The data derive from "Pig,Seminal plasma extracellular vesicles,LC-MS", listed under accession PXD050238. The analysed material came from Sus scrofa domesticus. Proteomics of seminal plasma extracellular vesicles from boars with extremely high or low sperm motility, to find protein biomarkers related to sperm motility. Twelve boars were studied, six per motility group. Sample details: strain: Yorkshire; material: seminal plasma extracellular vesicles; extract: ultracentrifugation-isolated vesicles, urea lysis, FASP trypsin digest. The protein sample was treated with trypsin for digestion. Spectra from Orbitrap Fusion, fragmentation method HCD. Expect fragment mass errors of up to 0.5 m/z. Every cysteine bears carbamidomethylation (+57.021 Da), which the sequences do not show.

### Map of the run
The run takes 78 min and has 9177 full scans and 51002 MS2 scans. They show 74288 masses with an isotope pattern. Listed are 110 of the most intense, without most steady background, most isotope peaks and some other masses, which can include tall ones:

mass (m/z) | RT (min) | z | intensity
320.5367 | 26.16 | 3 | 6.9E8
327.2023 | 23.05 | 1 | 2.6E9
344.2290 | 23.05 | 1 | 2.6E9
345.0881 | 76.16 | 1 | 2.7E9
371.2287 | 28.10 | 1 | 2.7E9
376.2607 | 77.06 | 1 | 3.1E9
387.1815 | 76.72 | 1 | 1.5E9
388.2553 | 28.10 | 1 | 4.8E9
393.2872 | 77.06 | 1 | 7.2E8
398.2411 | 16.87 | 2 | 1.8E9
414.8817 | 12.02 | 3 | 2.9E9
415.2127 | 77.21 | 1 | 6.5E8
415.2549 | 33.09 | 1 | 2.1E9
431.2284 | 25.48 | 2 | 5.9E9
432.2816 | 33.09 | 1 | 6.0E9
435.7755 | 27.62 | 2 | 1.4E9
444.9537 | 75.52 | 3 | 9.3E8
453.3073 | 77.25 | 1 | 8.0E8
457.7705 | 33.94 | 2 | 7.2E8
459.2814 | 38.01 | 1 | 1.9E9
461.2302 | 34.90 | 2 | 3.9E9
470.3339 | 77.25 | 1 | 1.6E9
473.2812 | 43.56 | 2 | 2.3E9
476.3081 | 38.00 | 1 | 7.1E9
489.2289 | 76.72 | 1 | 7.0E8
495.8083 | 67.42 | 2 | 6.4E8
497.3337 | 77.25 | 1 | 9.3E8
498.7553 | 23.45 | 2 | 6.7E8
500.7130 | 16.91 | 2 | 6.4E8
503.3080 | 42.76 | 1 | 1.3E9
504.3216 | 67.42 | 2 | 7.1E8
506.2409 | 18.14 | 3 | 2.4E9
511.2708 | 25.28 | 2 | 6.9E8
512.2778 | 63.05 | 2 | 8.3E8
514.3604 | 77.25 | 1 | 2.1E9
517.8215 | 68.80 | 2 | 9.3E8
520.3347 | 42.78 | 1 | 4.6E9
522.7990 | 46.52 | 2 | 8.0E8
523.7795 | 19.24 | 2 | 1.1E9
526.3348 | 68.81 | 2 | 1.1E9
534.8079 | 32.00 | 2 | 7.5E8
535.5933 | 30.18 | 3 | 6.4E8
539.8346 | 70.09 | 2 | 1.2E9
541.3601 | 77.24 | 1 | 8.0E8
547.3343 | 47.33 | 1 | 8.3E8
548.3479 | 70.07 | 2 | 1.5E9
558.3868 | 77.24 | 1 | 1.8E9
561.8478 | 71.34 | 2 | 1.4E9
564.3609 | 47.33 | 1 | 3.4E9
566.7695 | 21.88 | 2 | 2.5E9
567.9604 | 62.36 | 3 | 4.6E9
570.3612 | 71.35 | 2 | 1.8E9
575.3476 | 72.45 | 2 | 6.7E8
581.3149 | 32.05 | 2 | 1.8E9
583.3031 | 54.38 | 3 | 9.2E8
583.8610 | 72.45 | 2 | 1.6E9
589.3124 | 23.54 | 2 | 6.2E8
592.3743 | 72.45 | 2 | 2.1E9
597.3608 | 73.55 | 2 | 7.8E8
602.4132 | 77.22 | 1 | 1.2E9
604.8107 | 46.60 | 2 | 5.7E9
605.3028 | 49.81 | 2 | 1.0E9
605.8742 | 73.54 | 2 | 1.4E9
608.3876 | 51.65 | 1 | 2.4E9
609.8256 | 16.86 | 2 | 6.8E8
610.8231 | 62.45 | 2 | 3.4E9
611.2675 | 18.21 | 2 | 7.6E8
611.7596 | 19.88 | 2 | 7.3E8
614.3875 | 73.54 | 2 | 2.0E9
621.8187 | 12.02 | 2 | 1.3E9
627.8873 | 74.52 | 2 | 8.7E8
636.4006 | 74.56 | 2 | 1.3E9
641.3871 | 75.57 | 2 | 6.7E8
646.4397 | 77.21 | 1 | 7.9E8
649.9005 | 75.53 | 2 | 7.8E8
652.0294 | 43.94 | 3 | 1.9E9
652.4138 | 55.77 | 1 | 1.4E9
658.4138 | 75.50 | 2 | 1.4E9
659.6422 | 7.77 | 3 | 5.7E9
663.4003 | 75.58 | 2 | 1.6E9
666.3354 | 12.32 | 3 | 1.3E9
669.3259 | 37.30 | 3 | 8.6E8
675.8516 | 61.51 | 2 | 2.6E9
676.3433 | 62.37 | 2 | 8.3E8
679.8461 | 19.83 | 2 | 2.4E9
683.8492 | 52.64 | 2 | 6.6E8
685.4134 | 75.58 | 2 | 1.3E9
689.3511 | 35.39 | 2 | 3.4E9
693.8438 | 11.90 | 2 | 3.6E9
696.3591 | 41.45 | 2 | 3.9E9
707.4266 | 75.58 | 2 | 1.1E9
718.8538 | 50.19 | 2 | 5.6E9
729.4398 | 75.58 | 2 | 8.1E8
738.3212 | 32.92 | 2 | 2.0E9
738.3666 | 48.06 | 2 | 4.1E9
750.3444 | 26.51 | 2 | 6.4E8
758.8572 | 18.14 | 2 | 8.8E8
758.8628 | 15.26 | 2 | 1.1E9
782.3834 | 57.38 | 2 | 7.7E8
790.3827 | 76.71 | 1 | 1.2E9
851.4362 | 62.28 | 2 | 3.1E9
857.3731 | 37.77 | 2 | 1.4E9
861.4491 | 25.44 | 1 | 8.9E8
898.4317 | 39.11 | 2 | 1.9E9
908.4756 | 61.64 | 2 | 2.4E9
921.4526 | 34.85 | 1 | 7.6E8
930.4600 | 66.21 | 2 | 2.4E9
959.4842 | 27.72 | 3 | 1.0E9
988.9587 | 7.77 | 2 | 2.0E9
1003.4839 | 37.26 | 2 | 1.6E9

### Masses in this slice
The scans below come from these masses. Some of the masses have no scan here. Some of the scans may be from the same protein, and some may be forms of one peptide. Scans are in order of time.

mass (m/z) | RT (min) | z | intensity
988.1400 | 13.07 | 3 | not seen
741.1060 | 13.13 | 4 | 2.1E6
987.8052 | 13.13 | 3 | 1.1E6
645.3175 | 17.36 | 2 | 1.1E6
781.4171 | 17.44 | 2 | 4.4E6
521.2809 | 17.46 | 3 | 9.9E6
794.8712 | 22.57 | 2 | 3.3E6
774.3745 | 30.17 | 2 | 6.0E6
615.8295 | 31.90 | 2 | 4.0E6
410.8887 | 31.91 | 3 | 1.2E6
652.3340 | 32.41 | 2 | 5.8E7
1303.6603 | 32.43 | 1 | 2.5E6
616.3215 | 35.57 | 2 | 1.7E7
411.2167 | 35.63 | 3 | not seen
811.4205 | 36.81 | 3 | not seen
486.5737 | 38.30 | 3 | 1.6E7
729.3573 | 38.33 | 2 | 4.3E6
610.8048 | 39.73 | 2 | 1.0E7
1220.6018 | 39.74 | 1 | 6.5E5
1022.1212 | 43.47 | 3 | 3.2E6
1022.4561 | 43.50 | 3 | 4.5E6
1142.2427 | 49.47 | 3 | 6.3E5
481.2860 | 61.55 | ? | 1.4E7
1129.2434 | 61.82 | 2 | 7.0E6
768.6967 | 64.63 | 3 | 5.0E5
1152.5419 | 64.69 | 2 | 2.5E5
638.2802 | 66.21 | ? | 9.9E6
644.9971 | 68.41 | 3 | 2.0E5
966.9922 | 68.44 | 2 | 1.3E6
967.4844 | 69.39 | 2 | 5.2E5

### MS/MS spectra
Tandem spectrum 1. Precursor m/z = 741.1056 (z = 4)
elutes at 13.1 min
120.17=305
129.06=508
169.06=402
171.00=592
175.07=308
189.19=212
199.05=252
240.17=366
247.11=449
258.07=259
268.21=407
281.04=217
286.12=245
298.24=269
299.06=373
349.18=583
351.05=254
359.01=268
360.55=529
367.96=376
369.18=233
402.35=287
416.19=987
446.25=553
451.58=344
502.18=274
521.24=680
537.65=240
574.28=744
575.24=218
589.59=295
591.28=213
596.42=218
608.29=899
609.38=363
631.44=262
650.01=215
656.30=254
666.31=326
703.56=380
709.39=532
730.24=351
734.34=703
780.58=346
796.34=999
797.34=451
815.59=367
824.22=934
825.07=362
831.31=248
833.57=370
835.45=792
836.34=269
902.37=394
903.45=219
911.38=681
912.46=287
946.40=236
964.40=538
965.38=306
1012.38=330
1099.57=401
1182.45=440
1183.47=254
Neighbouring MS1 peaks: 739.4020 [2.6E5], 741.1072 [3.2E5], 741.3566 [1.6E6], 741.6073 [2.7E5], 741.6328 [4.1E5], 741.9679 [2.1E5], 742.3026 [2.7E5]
Top hit: QEKPAEKPAETPVATSPTSTDSTSGDSSR
How sure: good, 90%
Source protein: UV excision repair protein RAD23 (A0A480DNV8)
Assigned peaks: 175.07: y1; 349.18: y3; 521.24: y5; 608.29: y6; 709.39: y7; 796.34: y8; 911.38: y9; 1012.38: y10; 1099.57: y11; 902.37: y27+++; 258.07: b2; 703.56: b13++; 591.28: y6-NH3; 609.38: y6 isotope; 797.34: y8 isotope; 912.46: y9 isotope

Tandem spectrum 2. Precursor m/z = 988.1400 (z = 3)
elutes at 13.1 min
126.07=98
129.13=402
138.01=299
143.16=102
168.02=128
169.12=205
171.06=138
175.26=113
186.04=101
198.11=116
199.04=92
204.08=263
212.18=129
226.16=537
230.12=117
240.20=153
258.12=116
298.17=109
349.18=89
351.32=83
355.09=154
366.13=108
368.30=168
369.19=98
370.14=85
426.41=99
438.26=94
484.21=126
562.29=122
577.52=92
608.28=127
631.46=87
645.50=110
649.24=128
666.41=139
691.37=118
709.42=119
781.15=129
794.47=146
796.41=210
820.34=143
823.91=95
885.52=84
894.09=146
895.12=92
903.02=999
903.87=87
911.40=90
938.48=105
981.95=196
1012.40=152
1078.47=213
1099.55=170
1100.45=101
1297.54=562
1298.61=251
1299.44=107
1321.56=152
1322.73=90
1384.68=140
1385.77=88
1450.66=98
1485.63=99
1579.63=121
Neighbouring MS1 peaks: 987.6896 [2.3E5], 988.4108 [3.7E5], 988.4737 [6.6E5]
Top hit: QEKPAEKPAETPVATSPTSTDSTSGDSSR as its M+1 isotope
How sure: good, 90%
Source protein: UV excision repair protein RAD23 (A0A480DNV8)
Assigned peaks: 349.18: y3; 608.28: y6; 709.42: y7; 796.41: y8; 911.40: y9; 1012.40: y10; 1099.55: y11; 1297.54: y13; 1384.68: y14; 1485.63: y15; 258.12: b2; 691.37: y7-H2O; 240.20: b2-H2O; 368.30: b3-H2O; 666.41: b6-NH3; 794.47: b7-NH3; 230.12: a2; 175.26: y1 or y3++; 981.95: parent-H2O+++; 1100.45: y11 isotope; 1298.61: y13 isotope; 1385.77: y14 isotope

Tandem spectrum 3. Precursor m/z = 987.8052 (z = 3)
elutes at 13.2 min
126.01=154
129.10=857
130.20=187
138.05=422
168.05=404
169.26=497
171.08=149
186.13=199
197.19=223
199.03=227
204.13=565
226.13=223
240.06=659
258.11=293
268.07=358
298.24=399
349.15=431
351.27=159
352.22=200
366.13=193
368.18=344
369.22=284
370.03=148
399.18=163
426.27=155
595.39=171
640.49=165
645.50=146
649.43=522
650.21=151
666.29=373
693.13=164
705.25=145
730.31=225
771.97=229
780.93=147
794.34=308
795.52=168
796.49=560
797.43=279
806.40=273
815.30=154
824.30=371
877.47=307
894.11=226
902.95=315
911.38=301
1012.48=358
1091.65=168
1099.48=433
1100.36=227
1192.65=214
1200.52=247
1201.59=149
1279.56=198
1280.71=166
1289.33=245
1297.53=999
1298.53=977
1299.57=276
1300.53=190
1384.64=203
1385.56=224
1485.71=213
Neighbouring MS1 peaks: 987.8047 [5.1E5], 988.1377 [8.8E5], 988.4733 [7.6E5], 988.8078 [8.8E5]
The same neutral mass as scan 1, at another charge and at about the same time. Shared peaks include that scan's b2, y3, y8, y9, y10 and y11.
Top hit: QEKPAEKPAETPVATSPTSTDSTSGDSSR
How sure: good, 90%
Source protein: UV excision repair protein RAD23 (A0A480DNV8)
Assigned peaks: 349.15: y3; 796.49: y8; 911.38: y9; 1012.48: y10; 1099.48: y11; 1200.52: y12; 1297.53: y13; 649.43: y13++; 1384.64: y14; 693.13: y14++; 1485.71: y15; 258.11: b2; 368.18: b3-H2O; 666.29: b6-NH3; 1192.65: b11-NH3; 1279.56: y13-H2O or y26-H2O++; 797.43: y8 isotope; 1100.36: y11 isotope; 1201.59: y12 isotope; 1298.53: y13 isotope

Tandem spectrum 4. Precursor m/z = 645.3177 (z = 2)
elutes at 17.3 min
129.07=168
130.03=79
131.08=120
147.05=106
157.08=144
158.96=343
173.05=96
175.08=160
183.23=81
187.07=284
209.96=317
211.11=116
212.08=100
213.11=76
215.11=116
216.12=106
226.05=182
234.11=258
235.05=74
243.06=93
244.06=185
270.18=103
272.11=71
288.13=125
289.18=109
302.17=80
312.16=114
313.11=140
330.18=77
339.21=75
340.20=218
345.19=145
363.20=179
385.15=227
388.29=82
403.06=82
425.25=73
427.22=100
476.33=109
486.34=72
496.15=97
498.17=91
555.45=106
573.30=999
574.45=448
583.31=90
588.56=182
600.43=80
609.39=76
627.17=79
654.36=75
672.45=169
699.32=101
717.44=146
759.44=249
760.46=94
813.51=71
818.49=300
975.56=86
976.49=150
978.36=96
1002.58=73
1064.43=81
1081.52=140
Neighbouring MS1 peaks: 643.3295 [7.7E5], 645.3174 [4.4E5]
Top hit: TGENESVPLESK
How sure: firm, 99%
Source protein: Mucin 15, cell surface associated (A0A8D1EML6)
Assigned peaks: 147.05: y1; 234.11: y2; 363.20: y3; 476.33: y4; 573.30: y5; 672.45: y6; 759.44: y7; 1002.58: y9; 158.96: b2; 288.13: b3; 717.44: b7; 129.07: y1-H2O; 345.19: y3-H2O; 654.36: y6-H2O; 270.18: b3-H2O; 385.15: b4-NH3; 699.32: b7-H2O; 131.08: a2; 574.45: y5 isotope; 760.46: y7 isotope

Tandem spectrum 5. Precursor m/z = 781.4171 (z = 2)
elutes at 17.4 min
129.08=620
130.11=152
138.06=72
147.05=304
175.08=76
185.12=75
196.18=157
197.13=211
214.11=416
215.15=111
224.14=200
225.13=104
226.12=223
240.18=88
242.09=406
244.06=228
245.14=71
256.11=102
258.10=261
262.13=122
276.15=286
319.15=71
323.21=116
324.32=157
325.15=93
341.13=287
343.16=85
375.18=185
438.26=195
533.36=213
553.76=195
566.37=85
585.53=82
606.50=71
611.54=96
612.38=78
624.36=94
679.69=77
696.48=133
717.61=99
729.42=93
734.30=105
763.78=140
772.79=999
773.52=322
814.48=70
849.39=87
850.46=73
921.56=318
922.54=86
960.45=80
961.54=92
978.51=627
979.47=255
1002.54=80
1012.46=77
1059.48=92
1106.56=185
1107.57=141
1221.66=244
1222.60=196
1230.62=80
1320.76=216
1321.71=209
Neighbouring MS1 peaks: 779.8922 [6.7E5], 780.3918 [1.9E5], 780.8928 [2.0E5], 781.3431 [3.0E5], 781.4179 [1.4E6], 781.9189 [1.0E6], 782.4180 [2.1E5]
Top hit: QLVDKGPQYGTVEK
How sure: firm, 99%
Source protein: Protein kinase C and casein kinase substrate in neurons 2 (PACSIN2, A0A8D1S195)
Assigned peaks: 147.05: y1; 276.15: y2; 375.18: y3; 533.36: y5; 696.48: y6; 921.56: y8; 978.51: y9; 1106.56: y10; 553.76: y10++; 1221.66: y11; 611.54: y11++; 1320.76: y12; 717.61: y13++; 242.09: b2; 341.13: b3; 129.08: y1-H2O; 258.10: y2-H2O; 960.45: y9-H2O; 961.54: y9-NH3; 224.14: b2-H2O; 323.21: b3-H2O; 324.32: b3-NH3; 438.26: b4-H2O; 566.37: b5-H2O; 624.36: b6-NH3; 849.39: b8-NH3; 1012.46: b9-NH3; 214.11: a2; 772.79: parent-H2O++; 922.54: y8 isotope; 979.47: y9 isotope; 1107.57: y10 isotope; 1222.60: y11 isotope; 1321.71: y12 isotope

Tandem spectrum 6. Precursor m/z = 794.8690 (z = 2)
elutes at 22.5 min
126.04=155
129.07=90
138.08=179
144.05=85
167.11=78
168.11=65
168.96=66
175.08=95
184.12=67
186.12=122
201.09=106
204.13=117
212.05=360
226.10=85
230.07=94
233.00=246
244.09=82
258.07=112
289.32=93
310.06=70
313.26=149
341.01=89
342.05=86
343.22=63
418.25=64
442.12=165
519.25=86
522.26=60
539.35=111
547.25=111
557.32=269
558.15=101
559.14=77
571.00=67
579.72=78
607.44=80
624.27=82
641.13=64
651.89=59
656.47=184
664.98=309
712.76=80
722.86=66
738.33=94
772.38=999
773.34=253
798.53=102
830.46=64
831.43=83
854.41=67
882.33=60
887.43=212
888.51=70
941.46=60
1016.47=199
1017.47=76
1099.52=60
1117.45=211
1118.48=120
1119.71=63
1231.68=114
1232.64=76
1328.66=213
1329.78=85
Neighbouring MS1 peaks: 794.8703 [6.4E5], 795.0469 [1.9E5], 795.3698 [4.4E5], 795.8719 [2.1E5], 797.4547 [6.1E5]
Top hit: IFPNTEDPQEENR
How sure: firm, 99%
Source protein: Mucin 15, cell surface associated (A0A8D1EML6)
Assigned peaks: 175.08: y1; 289.32: y2; 418.25: y3; 547.25: y4; 772.38: y6; 887.43: y7; 1016.47: y8; 1117.45: y9; 1231.68: y10; 1328.66: y11; 664.98: y11++; 738.33: y12++; 1099.52: y9-H2O; 607.44: y10-H2O++; 773.34: y6 isotope; 888.51: y7 isotope; 1017.47: y8 isotope; 1118.48: y9 isotope; 1232.64: y10 isotope; 1329.78: y11 isotope

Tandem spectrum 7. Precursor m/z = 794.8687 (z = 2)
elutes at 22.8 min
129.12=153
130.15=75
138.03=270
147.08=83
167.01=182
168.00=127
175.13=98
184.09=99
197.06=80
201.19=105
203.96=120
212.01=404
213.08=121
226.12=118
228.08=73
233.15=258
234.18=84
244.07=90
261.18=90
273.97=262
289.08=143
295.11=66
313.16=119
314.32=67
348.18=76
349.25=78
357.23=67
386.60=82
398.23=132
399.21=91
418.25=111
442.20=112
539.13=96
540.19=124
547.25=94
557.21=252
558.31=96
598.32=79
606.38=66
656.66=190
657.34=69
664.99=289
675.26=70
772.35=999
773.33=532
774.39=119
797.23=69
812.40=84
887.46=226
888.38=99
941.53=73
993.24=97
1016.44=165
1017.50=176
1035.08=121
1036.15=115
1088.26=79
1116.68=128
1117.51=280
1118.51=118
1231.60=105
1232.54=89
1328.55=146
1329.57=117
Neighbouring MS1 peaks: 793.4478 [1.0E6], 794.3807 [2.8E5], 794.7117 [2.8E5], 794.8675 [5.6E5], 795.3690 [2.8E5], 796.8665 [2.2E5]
Same precursor as scan 6 and at about the same time. Recurring here: scan 6's y4, y6, y7, y8, y9, y10, y11 and y11++.
Top hit: IFPNTEDPQEENR
How sure: firm, 99%
Source protein: Mucin 15, cell surface associated (A0A8D1EML6)
Assigned peaks: 175.13: y1; 289.08: y2; 418.25: y3; 547.25: y4; 675.26: y5; 772.35: y6; 386.60: y6++; 887.46: y7; 1016.44: y8; 1117.51: y9; 1231.60: y10; 1328.55: y11; 664.99: y11++; 261.18: b2; 657.34: y5-H2O; 233.15: a2; 773.33: y6 isotope; 888.38: y7 isotope; 1118.51: y9 isotope; 1232.54: y10 isotope; 1329.57: y11 isotope

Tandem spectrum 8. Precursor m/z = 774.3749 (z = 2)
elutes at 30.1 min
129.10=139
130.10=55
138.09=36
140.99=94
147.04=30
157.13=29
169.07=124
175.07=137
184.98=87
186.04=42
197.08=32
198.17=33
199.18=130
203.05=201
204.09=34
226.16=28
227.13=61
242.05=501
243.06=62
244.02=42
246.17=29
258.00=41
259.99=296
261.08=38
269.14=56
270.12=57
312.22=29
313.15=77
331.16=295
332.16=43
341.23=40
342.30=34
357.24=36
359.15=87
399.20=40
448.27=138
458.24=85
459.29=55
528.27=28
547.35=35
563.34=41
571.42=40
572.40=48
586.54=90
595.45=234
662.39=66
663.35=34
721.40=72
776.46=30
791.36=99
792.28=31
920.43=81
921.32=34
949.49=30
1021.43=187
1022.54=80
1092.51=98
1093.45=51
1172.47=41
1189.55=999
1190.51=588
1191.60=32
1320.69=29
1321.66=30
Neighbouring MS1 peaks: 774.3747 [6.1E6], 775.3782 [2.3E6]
Top hit: TTGVPATEEVDCIR
How sure: firm, 99%
Source protein: Prokineticin receptor 1 (PROKR1, A0A4X1WBL1)
Assigned peaks: 448.27: y3; 563.34: y4; 662.39: y5; 791.36: y6; 920.43: y7; 1021.43: y8; 1092.51: y9; 1189.55: y10; 595.45: y10++; 203.05: b2; 259.99: b3; 359.15: b4; 157.13: y1-H2O; 270.12: y2-H2O; 1172.47: y10-NH3; 586.54: y10-H2O++; 184.98: b2-H2O; 242.05: b3-H2O; 341.23: b4-H2O; 331.16: a4; 175.07: y1 or a2; 663.35: y5 isotope; 792.28: y6 isotope; 921.32: y7 isotope; 1022.54: y8 isotope; 1093.45: y9 isotope; 1190.51: y10 isotope

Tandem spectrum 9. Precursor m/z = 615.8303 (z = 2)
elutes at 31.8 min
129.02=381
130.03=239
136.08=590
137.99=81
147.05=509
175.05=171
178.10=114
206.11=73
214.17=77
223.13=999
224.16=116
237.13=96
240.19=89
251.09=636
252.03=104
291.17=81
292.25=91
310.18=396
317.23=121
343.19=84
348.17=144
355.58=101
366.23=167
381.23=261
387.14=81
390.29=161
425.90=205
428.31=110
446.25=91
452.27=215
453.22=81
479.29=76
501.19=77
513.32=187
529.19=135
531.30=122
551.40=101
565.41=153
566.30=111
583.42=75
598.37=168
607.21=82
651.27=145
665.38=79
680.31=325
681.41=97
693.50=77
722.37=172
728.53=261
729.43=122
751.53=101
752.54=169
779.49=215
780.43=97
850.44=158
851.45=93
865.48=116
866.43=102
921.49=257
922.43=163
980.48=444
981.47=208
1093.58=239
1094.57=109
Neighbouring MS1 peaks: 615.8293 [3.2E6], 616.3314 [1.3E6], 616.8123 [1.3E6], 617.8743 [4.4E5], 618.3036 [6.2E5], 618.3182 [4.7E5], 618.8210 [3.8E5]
Top hit: HLDLSNVAAYK
How sure: firm, 99%
Source protein: Protein kinase C and casein kinase substrate in neurons 2 (PACSIN2, A0A8D1S195)
Assigned peaks: 147.05: y1; 310.18: y2; 381.23: y3; 452.27: y4; 551.40: y5; 665.38: y6; 752.54: y7; 865.48: y8; 980.48: y9; 1093.58: y10; 251.09: b2; 366.23: b3; 479.29: b4; 680.31: b6; 779.49: b7; 850.44: b8; 425.90: b8++; 921.49: b9; 129.02: y1-H2O; 292.25: y2-H2O; 348.17: b3-H2O; 223.13: a2; 136.08: imm. Y; 453.22: y4 isotope; 681.41: b6 isotope; 780.43: b7 isotope; 851.45: b8 isotope; 922.43: b9 isotope; 981.47: y9 isotope; 1094.57: y10 isotope

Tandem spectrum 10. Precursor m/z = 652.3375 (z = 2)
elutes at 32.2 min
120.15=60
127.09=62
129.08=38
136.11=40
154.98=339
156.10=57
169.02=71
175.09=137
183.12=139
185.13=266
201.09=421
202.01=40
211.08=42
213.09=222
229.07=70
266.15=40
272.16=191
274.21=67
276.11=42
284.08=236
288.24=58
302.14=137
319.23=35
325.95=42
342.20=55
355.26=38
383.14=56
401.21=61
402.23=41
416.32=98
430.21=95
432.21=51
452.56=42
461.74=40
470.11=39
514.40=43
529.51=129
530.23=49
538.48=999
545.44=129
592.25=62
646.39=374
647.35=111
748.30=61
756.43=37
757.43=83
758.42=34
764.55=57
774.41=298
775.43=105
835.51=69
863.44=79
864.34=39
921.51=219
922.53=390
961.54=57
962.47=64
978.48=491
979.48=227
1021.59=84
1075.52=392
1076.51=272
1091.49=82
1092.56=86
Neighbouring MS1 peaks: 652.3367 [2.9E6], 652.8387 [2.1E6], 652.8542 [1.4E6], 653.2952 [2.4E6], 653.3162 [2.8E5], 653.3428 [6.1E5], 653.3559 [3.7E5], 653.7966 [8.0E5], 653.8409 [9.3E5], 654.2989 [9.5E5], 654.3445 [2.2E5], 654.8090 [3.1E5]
Top hit: EVPGFQTEQIR
How sure: firm, 99%
Source protein: Prokineticin receptor 1 (PROKR1, A0A4X1WBL1)
Assigned peaks: 175.09: y1; 288.24: y2; 416.32: y3; 545.44: y4; 646.39: y5; 774.41: y6; 921.51: y7; 978.48: y8; 1075.52: y9; 538.48: y9++; 229.07: b2; 383.14: b4; 530.23: b5; 756.43: y6-H2O; 757.43: y6-NH3; 961.54: y8-NH3; 529.51: y9-H2O++; 211.08: b2-H2O; 201.09: a2; 355.26: a4; 120.15: imm. F; 647.35: y5 isotope; 758.42: y6-NH3 isotope; 775.43: y6 isotope; 979.48: y8 isotope; 1076.51: y9 isotope

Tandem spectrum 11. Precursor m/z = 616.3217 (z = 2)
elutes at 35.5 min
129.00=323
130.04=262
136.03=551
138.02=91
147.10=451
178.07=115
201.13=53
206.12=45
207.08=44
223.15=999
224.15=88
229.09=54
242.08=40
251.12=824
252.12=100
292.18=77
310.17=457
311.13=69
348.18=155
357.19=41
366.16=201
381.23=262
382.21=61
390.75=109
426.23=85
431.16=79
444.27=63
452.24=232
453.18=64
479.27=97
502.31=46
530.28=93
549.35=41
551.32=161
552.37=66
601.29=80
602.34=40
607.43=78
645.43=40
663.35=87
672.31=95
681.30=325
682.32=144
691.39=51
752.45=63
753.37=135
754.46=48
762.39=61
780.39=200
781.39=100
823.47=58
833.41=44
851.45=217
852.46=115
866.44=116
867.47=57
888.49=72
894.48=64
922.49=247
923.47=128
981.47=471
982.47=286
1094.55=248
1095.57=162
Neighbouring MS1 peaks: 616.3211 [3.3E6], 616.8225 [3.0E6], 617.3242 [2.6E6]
Relative to scan 9, this peptide measures about 0.98 Da heavier. Shared peaks include scan 9's b3, b4, b8++, y1, y2, y3, y4 and y5.
Top hit: HLDLSN[+0.9840]VAAYK
How sure: firm, 98%
Source protein: Protein kinase C and casein kinase substrate in neurons 2 (PACSIN2, A0A8D1S195)
Assigned peaks: 147.10: y1; 310.17: y2; 381.23: y3; 452.24: y4; 551.32: y5; 753.37: y7; 866.44: y8; 981.47: y9; 1094.55: y10; 251.12: b2; 366.16: b3; 479.27: b4; 681.30: b6; 780.39: b7; 390.75: b7++; 851.45: b8; 426.23: b8++; 922.49: b9; 129.00: y1-H2O; 292.18: y2-H2O; 348.18: b3-H2O; 663.35: b6-H2O; 762.39: b7-H2O; 833.41: b8-H2O; 223.15: a2; 752.45: a7; 823.47: a8; 894.48: a9; 607.43: parent-H2O++; 136.03: imm. Y; 382.21: y3 isotope; 453.18: y4 isotope; 552.37: y5 isotope; 682.32: b6 isotope; 754.46: y7 isotope; 781.39: b7 isotope; 852.46: b8 isotope; 867.47: y8 isotope; 923.47: b9 isotope; 982.47: y9 isotope; 1095.57: y10 isotope

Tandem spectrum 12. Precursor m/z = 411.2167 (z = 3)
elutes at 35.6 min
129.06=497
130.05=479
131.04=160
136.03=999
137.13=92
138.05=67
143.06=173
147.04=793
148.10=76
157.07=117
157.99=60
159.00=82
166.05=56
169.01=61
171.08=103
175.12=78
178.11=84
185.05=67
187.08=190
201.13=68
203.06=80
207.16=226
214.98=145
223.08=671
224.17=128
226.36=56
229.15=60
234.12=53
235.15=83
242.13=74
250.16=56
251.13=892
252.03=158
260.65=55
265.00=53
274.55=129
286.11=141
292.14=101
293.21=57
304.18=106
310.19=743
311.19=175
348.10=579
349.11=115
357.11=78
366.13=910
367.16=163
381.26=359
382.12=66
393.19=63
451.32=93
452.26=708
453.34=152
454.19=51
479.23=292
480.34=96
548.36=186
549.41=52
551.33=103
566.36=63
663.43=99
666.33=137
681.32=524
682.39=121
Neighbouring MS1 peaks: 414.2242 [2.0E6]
Same neutral mass as scan 11, in a different charge state and at about the same time. Shared peaks include scan 11's b3, b4, b6, y1, y2, y3, y4 and y5.
Top hit: HLDLSN[+0.9840]VAAYK
How sure: firm, 99%
Source protein: Protein kinase C and casein kinase substrate in neurons 2 (PACSIN2, A0A8D1S195)
Assigned peaks: 147.04: y1; 310.19: y2; 381.26: y3; 452.26: y4; 551.33: y5; 666.33: y6; 251.13: b2; 366.13: b3; 479.23: b4; 566.36: b5; 681.32: b6; 129.06: y1-H2O; 292.14: y2-H2O; 223.08: a2; 136.03: imm. Y; 367.16: b3 isotope; 382.12: y3 isotope; 453.34: y4 isotope; 480.34: b4 isotope; 682.39: b6 isotope

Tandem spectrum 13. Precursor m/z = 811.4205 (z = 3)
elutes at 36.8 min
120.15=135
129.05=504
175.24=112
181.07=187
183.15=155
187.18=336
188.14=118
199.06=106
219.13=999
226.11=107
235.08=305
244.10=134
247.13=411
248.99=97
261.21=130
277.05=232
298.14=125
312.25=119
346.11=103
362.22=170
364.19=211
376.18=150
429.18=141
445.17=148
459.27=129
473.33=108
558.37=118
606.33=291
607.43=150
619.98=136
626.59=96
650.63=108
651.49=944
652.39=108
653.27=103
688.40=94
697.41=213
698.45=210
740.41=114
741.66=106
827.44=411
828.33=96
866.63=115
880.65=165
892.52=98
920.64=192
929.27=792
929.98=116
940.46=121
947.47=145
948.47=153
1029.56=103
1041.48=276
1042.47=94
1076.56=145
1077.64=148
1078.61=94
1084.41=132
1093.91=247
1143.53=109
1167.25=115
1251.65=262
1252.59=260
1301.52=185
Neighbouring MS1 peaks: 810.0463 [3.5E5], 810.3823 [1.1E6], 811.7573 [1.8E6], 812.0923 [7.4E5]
Top hit: VFESLPHENKPLTLSSYQTNK
How sure: firm, 99%
Source protein: Cystatin-B (CSTB, Q29290)
Assigned peaks: 261.21: y2; 362.22: y3; 653.27: y5; 740.41: y6; 827.44: y7; 940.46: y8; 1041.48: y9; 1251.65: y11; 626.59: y11++; 880.65: y15++; 929.27: y16++; 619.98: y16+++; 1167.25: y20++; 247.13: b2; 376.18: b3; 1143.53: b20++; 129.05: y1-H2O; 244.10: y2-NH3; 445.17: b4-H2O; 558.37: b5-H2O; 1077.64: b19-H2O++; 219.13: a2; 120.15: imm. F; 828.33: y7 isotope; 1042.47: y9 isotope; 1252.59: y11 isotope

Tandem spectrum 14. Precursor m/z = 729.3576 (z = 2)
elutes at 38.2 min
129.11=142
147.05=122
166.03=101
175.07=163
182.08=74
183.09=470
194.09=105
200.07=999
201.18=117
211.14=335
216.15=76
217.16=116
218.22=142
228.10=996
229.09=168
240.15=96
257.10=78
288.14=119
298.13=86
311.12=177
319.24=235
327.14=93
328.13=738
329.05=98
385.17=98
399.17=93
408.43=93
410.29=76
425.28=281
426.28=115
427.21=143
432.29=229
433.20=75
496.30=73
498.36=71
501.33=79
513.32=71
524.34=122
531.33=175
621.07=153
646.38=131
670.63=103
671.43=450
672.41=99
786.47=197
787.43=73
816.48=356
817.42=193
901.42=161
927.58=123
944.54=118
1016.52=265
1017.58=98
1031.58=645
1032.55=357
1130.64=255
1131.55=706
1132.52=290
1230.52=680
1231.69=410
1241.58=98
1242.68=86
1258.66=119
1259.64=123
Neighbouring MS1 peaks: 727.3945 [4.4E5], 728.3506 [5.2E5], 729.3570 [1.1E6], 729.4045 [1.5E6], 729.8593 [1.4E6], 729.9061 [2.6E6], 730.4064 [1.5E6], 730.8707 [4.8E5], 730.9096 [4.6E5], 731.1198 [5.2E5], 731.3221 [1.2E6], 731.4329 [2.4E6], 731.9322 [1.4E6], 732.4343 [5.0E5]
Top hit: VQVDDDDFVHLR
How sure: firm, 99%
Source protein: Cystatin-B (CSTB, Q29290)
Assigned peaks: 175.07: y1; 288.14: y2; 425.28: y3; 524.34: y4; 671.43: y5; 786.47: y6; 901.42: y7; 1016.52: y8; 1131.55: y9; 1230.52: y10; 228.10: b2; 327.14: b3; 211.14: b2-NH3; 200.07: a2; 672.41: y5 isotope; 1017.58: y8 isotope; 1132.52: y9 isotope; 1231.69: y10 isotope

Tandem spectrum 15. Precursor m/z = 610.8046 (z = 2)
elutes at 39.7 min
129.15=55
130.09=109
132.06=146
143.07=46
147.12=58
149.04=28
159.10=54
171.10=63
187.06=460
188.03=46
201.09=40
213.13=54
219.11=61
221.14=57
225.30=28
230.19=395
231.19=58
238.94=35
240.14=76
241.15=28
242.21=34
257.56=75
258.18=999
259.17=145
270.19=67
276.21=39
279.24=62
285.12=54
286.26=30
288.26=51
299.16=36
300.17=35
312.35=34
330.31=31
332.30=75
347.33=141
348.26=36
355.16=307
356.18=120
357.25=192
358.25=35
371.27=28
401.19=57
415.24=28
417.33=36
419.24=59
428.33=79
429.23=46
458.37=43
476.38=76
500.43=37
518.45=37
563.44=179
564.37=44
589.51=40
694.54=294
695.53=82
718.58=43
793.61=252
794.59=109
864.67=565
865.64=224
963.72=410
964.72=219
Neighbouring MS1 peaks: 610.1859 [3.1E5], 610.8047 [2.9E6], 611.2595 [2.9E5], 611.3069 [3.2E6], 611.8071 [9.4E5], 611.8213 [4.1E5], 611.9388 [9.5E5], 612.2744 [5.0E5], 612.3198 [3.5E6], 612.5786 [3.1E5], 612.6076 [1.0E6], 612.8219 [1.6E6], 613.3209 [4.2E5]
Top hit: AWVAVMSEAEK
How sure: firm, 99%
Source protein: Protein kinase C and casein kinase substrate in neurons 2 (PACSIN2, A0A8D1S195)
Assigned peaks: 147.12: y1; 276.21: y2; 347.33: y3; 476.38: y4; 563.44: y5; 694.54: y6; 793.61: y7; 864.67: y8; 963.72: y9; 258.18: b2; 357.25: b3; 428.33: b4; 129.15: y1-H2O; 130.09: y1-NH3; 330.31: y3-NH3; 458.37: y4-H2O; 240.14: b2-H2O; 230.19: a2; 159.10: imm. W; 358.25: b3 isotope; 564.37: y5 isotope; 695.53: y6 isotope; 794.59: y7 isotope; 865.64: y8 isotope; 964.72: y9 isotope

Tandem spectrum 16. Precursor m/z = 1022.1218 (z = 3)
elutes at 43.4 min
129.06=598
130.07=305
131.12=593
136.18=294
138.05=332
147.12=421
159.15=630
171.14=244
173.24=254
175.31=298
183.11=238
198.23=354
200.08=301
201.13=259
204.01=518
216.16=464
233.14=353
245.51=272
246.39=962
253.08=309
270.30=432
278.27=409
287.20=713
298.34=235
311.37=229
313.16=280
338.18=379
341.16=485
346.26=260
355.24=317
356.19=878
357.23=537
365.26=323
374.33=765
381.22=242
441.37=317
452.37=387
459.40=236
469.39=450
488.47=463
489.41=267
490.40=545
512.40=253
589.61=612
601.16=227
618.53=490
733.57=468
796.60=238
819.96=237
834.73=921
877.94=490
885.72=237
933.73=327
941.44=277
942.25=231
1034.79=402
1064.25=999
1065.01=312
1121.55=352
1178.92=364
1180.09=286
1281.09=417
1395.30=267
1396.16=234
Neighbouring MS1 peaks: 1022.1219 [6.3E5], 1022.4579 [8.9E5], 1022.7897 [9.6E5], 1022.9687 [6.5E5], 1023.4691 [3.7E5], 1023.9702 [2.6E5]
Top hit: SAQSLSSYNPFEDEDDTGSTVSEKEDVK
How sure: firm, 99%
Source protein: Protein kinase C and casein kinase substrate in neurons 2 (PACSIN2, A0A8D1S195)
Assigned peaks: 147.12: y1; 246.39: y2; 490.40: y4; 618.53: y5; 834.73: y7; 933.73: y8; 1034.79: y9; 1178.92: y11; 819.96: y15++; 1064.25: y19++; 159.15: b2; 287.20: b3; 374.33: b4; 131.12: a2; 346.26: a4; 459.40: a5; 136.18: imm. Y; 1180.09: y11 isotope

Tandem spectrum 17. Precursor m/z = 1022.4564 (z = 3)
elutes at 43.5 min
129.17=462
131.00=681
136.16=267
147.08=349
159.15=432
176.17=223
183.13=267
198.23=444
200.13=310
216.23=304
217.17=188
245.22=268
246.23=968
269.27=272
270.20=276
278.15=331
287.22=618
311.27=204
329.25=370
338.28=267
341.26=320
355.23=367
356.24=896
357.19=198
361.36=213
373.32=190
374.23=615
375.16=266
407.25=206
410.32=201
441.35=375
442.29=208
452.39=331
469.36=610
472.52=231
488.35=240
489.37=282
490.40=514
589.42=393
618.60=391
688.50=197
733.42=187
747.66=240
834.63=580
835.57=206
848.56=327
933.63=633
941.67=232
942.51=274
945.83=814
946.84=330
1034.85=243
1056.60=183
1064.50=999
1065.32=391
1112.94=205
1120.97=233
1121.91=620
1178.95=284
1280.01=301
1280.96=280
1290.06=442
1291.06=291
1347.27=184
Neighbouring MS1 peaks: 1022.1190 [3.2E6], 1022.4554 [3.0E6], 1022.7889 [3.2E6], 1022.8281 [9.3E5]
Top hit: SAQSLSSYNPFEDEDDTGSTVSEKEDVK as its M+1 isotope
How sure: firm, 98%
Source protein: Protein kinase C and casein kinase substrate in neurons 2 (PACSIN2, A0A8D1S195)
Assigned peaks: 147.08: y1; 246.23: y2; 361.36: y3; 490.40: y4; 618.60: y5; 747.66: y6; 834.63: y7; 933.63: y8; 1034.85: y9; 1121.91: y10; 1120.97: y20++; 159.15: b2; 287.22: b3; 374.23: b4; 129.17: y1-H2O; 269.27: b3-H2O; 270.20: b3-NH3; 356.24: b4-H2O; 469.36: b5-H2O; 131.00: a2; 136.16: imm. Y; 357.19: b4-H2O isotope; 835.57: y7 isotope

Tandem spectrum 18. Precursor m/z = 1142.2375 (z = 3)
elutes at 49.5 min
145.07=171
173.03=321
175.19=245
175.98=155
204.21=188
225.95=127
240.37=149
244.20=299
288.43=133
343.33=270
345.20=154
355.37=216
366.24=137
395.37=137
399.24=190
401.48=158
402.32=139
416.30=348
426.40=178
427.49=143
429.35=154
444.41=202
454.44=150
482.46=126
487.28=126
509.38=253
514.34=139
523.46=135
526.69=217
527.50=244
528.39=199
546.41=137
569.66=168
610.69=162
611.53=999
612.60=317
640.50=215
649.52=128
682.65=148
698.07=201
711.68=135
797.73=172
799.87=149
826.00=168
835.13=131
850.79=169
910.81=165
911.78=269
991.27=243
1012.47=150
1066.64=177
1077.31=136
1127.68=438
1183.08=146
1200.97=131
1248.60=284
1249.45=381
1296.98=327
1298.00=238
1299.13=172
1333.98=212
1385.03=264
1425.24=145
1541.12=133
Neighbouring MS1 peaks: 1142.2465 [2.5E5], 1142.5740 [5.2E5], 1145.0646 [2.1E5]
Top hit: TADGVTLTGINQTGDQALQ[+0.9840]N[+0.9840]KPSSDLSVPGNPAR
How sure: tentative, 45%
Alternative assignments: TADGVTLTGINQTGDQ[+0.9840]ALQN[+0.9840]KPSSDLSVPGNPAR (speculative, 25%); TADGVTLTGINQTGDQALQN[+0.9840]KPSSDLSVPGN[+0.9840]PAR (speculative, 10%); TADGVTLTGINQTGDQ[+0.9840]ALQ[+0.9840]NKPSSDLSVPGNPAR (speculative, 5%)
Localization is not certain.
Source protein: Protein kinase C and casein kinase substrate in neurons 2 (PACSIN2, A0A8D1S195)
Assigned peaks (first sequence): 175.19: y1; 343.33: y3; 514.34: y5; 611.53: y6; 797.73: y8; 910.81: y9; 1296.98: y13; 835.13: y16++; 991.27: y19++; 1077.31: y21++; 1127.68: y22++; 1248.60: y24++; 1333.98: y26++; 1541.12: y30++; 173.03: b2; 288.43: b3; 345.20: b4; 444.41: b5; 1200.97: b24++; 426.40: b5-H2O; 640.50: b7-H2O; 416.30: a5; 612.60: y6 isotope; 1298.00: y13 isotope

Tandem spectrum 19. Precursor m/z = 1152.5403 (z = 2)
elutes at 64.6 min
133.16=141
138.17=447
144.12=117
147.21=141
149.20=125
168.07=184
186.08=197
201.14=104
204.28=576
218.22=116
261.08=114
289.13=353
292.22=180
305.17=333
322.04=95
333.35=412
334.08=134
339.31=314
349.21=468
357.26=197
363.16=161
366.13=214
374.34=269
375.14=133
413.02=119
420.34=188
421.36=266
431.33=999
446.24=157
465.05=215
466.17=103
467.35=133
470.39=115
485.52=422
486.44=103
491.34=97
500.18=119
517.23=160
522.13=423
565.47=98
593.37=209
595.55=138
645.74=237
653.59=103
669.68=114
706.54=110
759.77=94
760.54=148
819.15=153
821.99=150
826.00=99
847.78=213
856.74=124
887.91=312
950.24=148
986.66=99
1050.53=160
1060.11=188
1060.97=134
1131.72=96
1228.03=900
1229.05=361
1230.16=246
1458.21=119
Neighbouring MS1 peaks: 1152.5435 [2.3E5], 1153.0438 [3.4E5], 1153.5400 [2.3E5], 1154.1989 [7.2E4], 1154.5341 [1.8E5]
Top hit: [+42.0106]-MMCGAPSATQPATAEIQAIADK
How sure: firm, 99%
Source protein: Cystatin-B (CSTB, Q29290)
Assigned peaks: 147.21: y1; 333.35: y3; 446.24: y4; 517.23: y5; 645.74: y6; 887.91: y8; 1228.03: y12; 856.74: y17++; 305.17: b2; 465.05: b3; 522.13: b4; 593.37: b5; 565.47: a5; 1229.05: y12 isotope

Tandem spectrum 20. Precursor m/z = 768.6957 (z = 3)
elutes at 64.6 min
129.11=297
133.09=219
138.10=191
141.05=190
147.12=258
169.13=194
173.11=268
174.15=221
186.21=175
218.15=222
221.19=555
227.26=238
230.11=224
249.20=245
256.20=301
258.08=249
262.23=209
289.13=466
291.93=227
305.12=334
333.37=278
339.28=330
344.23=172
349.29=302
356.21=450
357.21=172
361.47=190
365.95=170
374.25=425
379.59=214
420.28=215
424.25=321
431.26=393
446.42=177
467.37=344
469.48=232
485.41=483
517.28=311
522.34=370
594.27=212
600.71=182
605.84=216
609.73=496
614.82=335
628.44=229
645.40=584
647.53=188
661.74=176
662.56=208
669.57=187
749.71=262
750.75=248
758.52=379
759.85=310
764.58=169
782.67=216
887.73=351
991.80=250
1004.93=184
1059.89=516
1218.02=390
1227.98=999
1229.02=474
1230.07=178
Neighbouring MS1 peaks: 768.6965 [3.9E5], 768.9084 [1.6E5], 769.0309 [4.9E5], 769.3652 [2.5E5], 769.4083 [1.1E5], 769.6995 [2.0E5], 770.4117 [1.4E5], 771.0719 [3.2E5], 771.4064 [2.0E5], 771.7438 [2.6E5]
Same neutral mass as scan 19, in a different charge state and at about the same time. Recurring here: that scan's b4, y1, y3, y4, y5, y6, y8 and y12.
Top hit: [+42.0106]-MMCGAPSATQPATAEIQAIADK
How sure: firm, 99%
Source protein: Cystatin-B (CSTB, Q29290)
Assigned peaks: 147.12: y1; 262.23: y2; 333.37: y3; 446.42: y4; 517.28: y5; 645.40: y6; 758.52: y7; 887.73: y8; 1059.89: y10; 1227.98: y12; 614.82: y12++; 764.58: y15++; 305.12: b2; 522.34: b4; 628.44: y6-NH3; 669.57: y13-H2O++; 991.80: y20-H2O++; 1229.02: y12 isotope

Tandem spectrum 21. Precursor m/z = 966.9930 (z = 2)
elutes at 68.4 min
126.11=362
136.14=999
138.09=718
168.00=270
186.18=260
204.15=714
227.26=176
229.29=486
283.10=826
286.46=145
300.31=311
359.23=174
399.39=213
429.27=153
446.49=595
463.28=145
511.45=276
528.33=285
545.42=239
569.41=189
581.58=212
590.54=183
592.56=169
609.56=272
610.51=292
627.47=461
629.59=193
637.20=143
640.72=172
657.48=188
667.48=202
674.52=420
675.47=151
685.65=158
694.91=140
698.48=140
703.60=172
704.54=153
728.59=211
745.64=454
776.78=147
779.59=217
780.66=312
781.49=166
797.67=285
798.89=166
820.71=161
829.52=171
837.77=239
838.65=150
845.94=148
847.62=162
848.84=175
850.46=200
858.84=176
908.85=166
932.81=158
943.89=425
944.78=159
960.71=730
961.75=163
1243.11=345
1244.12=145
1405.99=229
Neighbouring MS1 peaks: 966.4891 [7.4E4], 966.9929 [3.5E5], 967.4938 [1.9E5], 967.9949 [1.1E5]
Top hit: LDNGQVGLYPANYVEAIP
How sure: firm, 99%
Source protein: Protein kinase C and casein kinase substrate in neurons 2 (PACSIN2, A0A8D1S195)
Assigned peaks: 300.31: y3; 429.27: y4; 627.47: b6; 797.67: b8; 960.71: b9; 511.45: b5-NH3; 609.56: b6-H2O; 610.51: b6-NH3; 667.48: b7-NH3; 779.59: b8-H2O; 780.66: b8-NH3; 229.29: y2 or b2; 528.33: b5 or y5; 1405.99: y13 or b13; 136.14: imm. Y; 781.49: b8-NH3 isotope; 961.75: b9 isotope

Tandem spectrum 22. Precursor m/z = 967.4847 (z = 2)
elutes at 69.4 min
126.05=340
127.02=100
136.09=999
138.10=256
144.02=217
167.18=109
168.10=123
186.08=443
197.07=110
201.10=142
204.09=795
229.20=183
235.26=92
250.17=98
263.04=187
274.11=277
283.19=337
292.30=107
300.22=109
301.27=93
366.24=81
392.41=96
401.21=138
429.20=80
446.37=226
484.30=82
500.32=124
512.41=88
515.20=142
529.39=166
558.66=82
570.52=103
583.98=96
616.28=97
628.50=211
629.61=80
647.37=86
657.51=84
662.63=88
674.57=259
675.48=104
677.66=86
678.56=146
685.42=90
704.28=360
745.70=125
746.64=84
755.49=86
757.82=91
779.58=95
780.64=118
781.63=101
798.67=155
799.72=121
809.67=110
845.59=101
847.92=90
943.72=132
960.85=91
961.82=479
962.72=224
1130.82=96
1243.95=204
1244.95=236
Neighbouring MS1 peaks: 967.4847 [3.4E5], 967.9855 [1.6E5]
Top hit: LDN[+0.9840]GQVGLYPANYVEAIP
How sure: good, 90%
Source protein: Protein kinase C and casein kinase substrate in neurons 2 (PACSIN2, A0A8D1S195)
Assigned peaks: 300.22: y3; 429.20: y4; 401.21: b4; 529.39: b5; 628.50: b6; 685.42: b7; 798.67: b8; 961.82: b9; 1243.95: b12; 512.41: b5-NH3; 780.64: b8-H2O; 943.72: b9-H2O; 657.51: a7; 229.20: b2 or y2; 136.09: imm. Y; 629.61: b6 isotope; 962.72: b9 isotope

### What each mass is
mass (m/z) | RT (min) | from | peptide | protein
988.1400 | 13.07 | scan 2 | QEKPAEKPAETPVATSPTSTDSTSGDSSR as its M+1 isotope | UV excision repair protein RAD23 (A0A480DNV8)
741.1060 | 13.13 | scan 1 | QEKPAEKPAETPVATSPTSTDSTSGDSSR | UV excision repair protein RAD23 (A0A480DNV8)
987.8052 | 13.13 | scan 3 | QEKPAEKPAETPVATSPTSTDSTSGDSSR | UV excision repair protein RAD23 (A0A480DNV8)
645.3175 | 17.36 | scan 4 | TGENESVPLESK | Mucin 15, cell surface associated (A0A8D1EML6)
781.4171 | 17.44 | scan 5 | QLVDKGPQYGTVEK | PACSIN2
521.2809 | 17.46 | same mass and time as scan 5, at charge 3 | QLVDKGPQYGTVEK | PACSIN2
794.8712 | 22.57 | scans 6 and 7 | IFPNTEDPQEENR | Mucin 15, cell surface associated (A0A8D1EML6)
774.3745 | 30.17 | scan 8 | TTGVPATEEVDCIR | PROKR1
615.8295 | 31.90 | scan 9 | HLDLSNVAAYK | PACSIN2
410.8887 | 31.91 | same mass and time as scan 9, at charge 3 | HLDLSNVAAYK | PACSIN2
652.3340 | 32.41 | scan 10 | EVPGFQTEQIR | PROKR1
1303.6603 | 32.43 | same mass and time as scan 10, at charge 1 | EVPGFQTEQIR | PROKR1
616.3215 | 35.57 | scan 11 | HLDLSN[+0.9840]VAAYK | PACSIN2
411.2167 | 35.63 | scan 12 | HLDLSN[+0.9840]VAAYK | PACSIN2
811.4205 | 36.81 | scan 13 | VFESLPHENKPLTLSSYQTNK | CSTB
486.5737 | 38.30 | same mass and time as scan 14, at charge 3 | VQVDDDDFVHLR | CSTB
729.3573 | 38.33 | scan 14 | VQVDDDDFVHLR | CSTB
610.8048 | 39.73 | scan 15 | AWVAVMSEAEK | PACSIN2
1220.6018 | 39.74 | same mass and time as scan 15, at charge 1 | AWVAVMSEAEK | PACSIN2
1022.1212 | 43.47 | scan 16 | SAQSLSSYNPFEDEDDTGSTVSEKEDVK | PACSIN2
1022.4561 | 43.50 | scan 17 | SAQSLSSYNPFEDEDDTGSTVSEKEDVK as its M+1 isotope | PACSIN2
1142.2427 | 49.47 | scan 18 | TADGVTLTGINQTGDQALQ[+0.9840]N[+0.9840]KPSSDLSVPGNPAR (site uncertain) | PACSIN2
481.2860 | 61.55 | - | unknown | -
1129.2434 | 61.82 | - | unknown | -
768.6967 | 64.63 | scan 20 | [+42.0106]-MMCGAPSATQPATAEIQAIADK | CSTB
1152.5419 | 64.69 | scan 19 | [+42.0106]-MMCGAPSATQPATAEIQAIADK | CSTB
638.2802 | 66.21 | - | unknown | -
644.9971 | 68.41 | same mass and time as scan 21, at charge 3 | LDNGQVGLYPANYVEAIP | PACSIN2
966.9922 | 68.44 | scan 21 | LDNGQVGLYPANYVEAIP | PACSIN2
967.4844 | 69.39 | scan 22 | LDN[+0.9840]GQVGLYPANYVEAIP | PACSIN2

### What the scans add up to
- Scans 4, 6 and 7: 2 peptides of Mucin 15, cell surface associated (A0A8D1EML6). These scans cover residues 45-56 and 221-233 of its 333 residues.
- Scans 5, 9, 11, 12, 15, 16, 17, 18, 21 and 22: 6 peptides of Protein kinase C and casein kinase substrate in neurons 2 (PACSIN2, A0A8D1S195). These scans cover residues 120-144, 306-316, 372-433 and 521-538 of its 538 residues.
- Scans 8 and 10: 2 peptides of Prokineticin receptor 1 (PROKR1, A0A4X1WBL1). These scans cover residues 263-273 and 378-391 of its 393 residues.
- Scans 13, 14, 19 and 20: 3 peptides of Cystatin-B (CSTB, Q29290). These scans cover residues 1-22 and 57-89 of its 98 residues.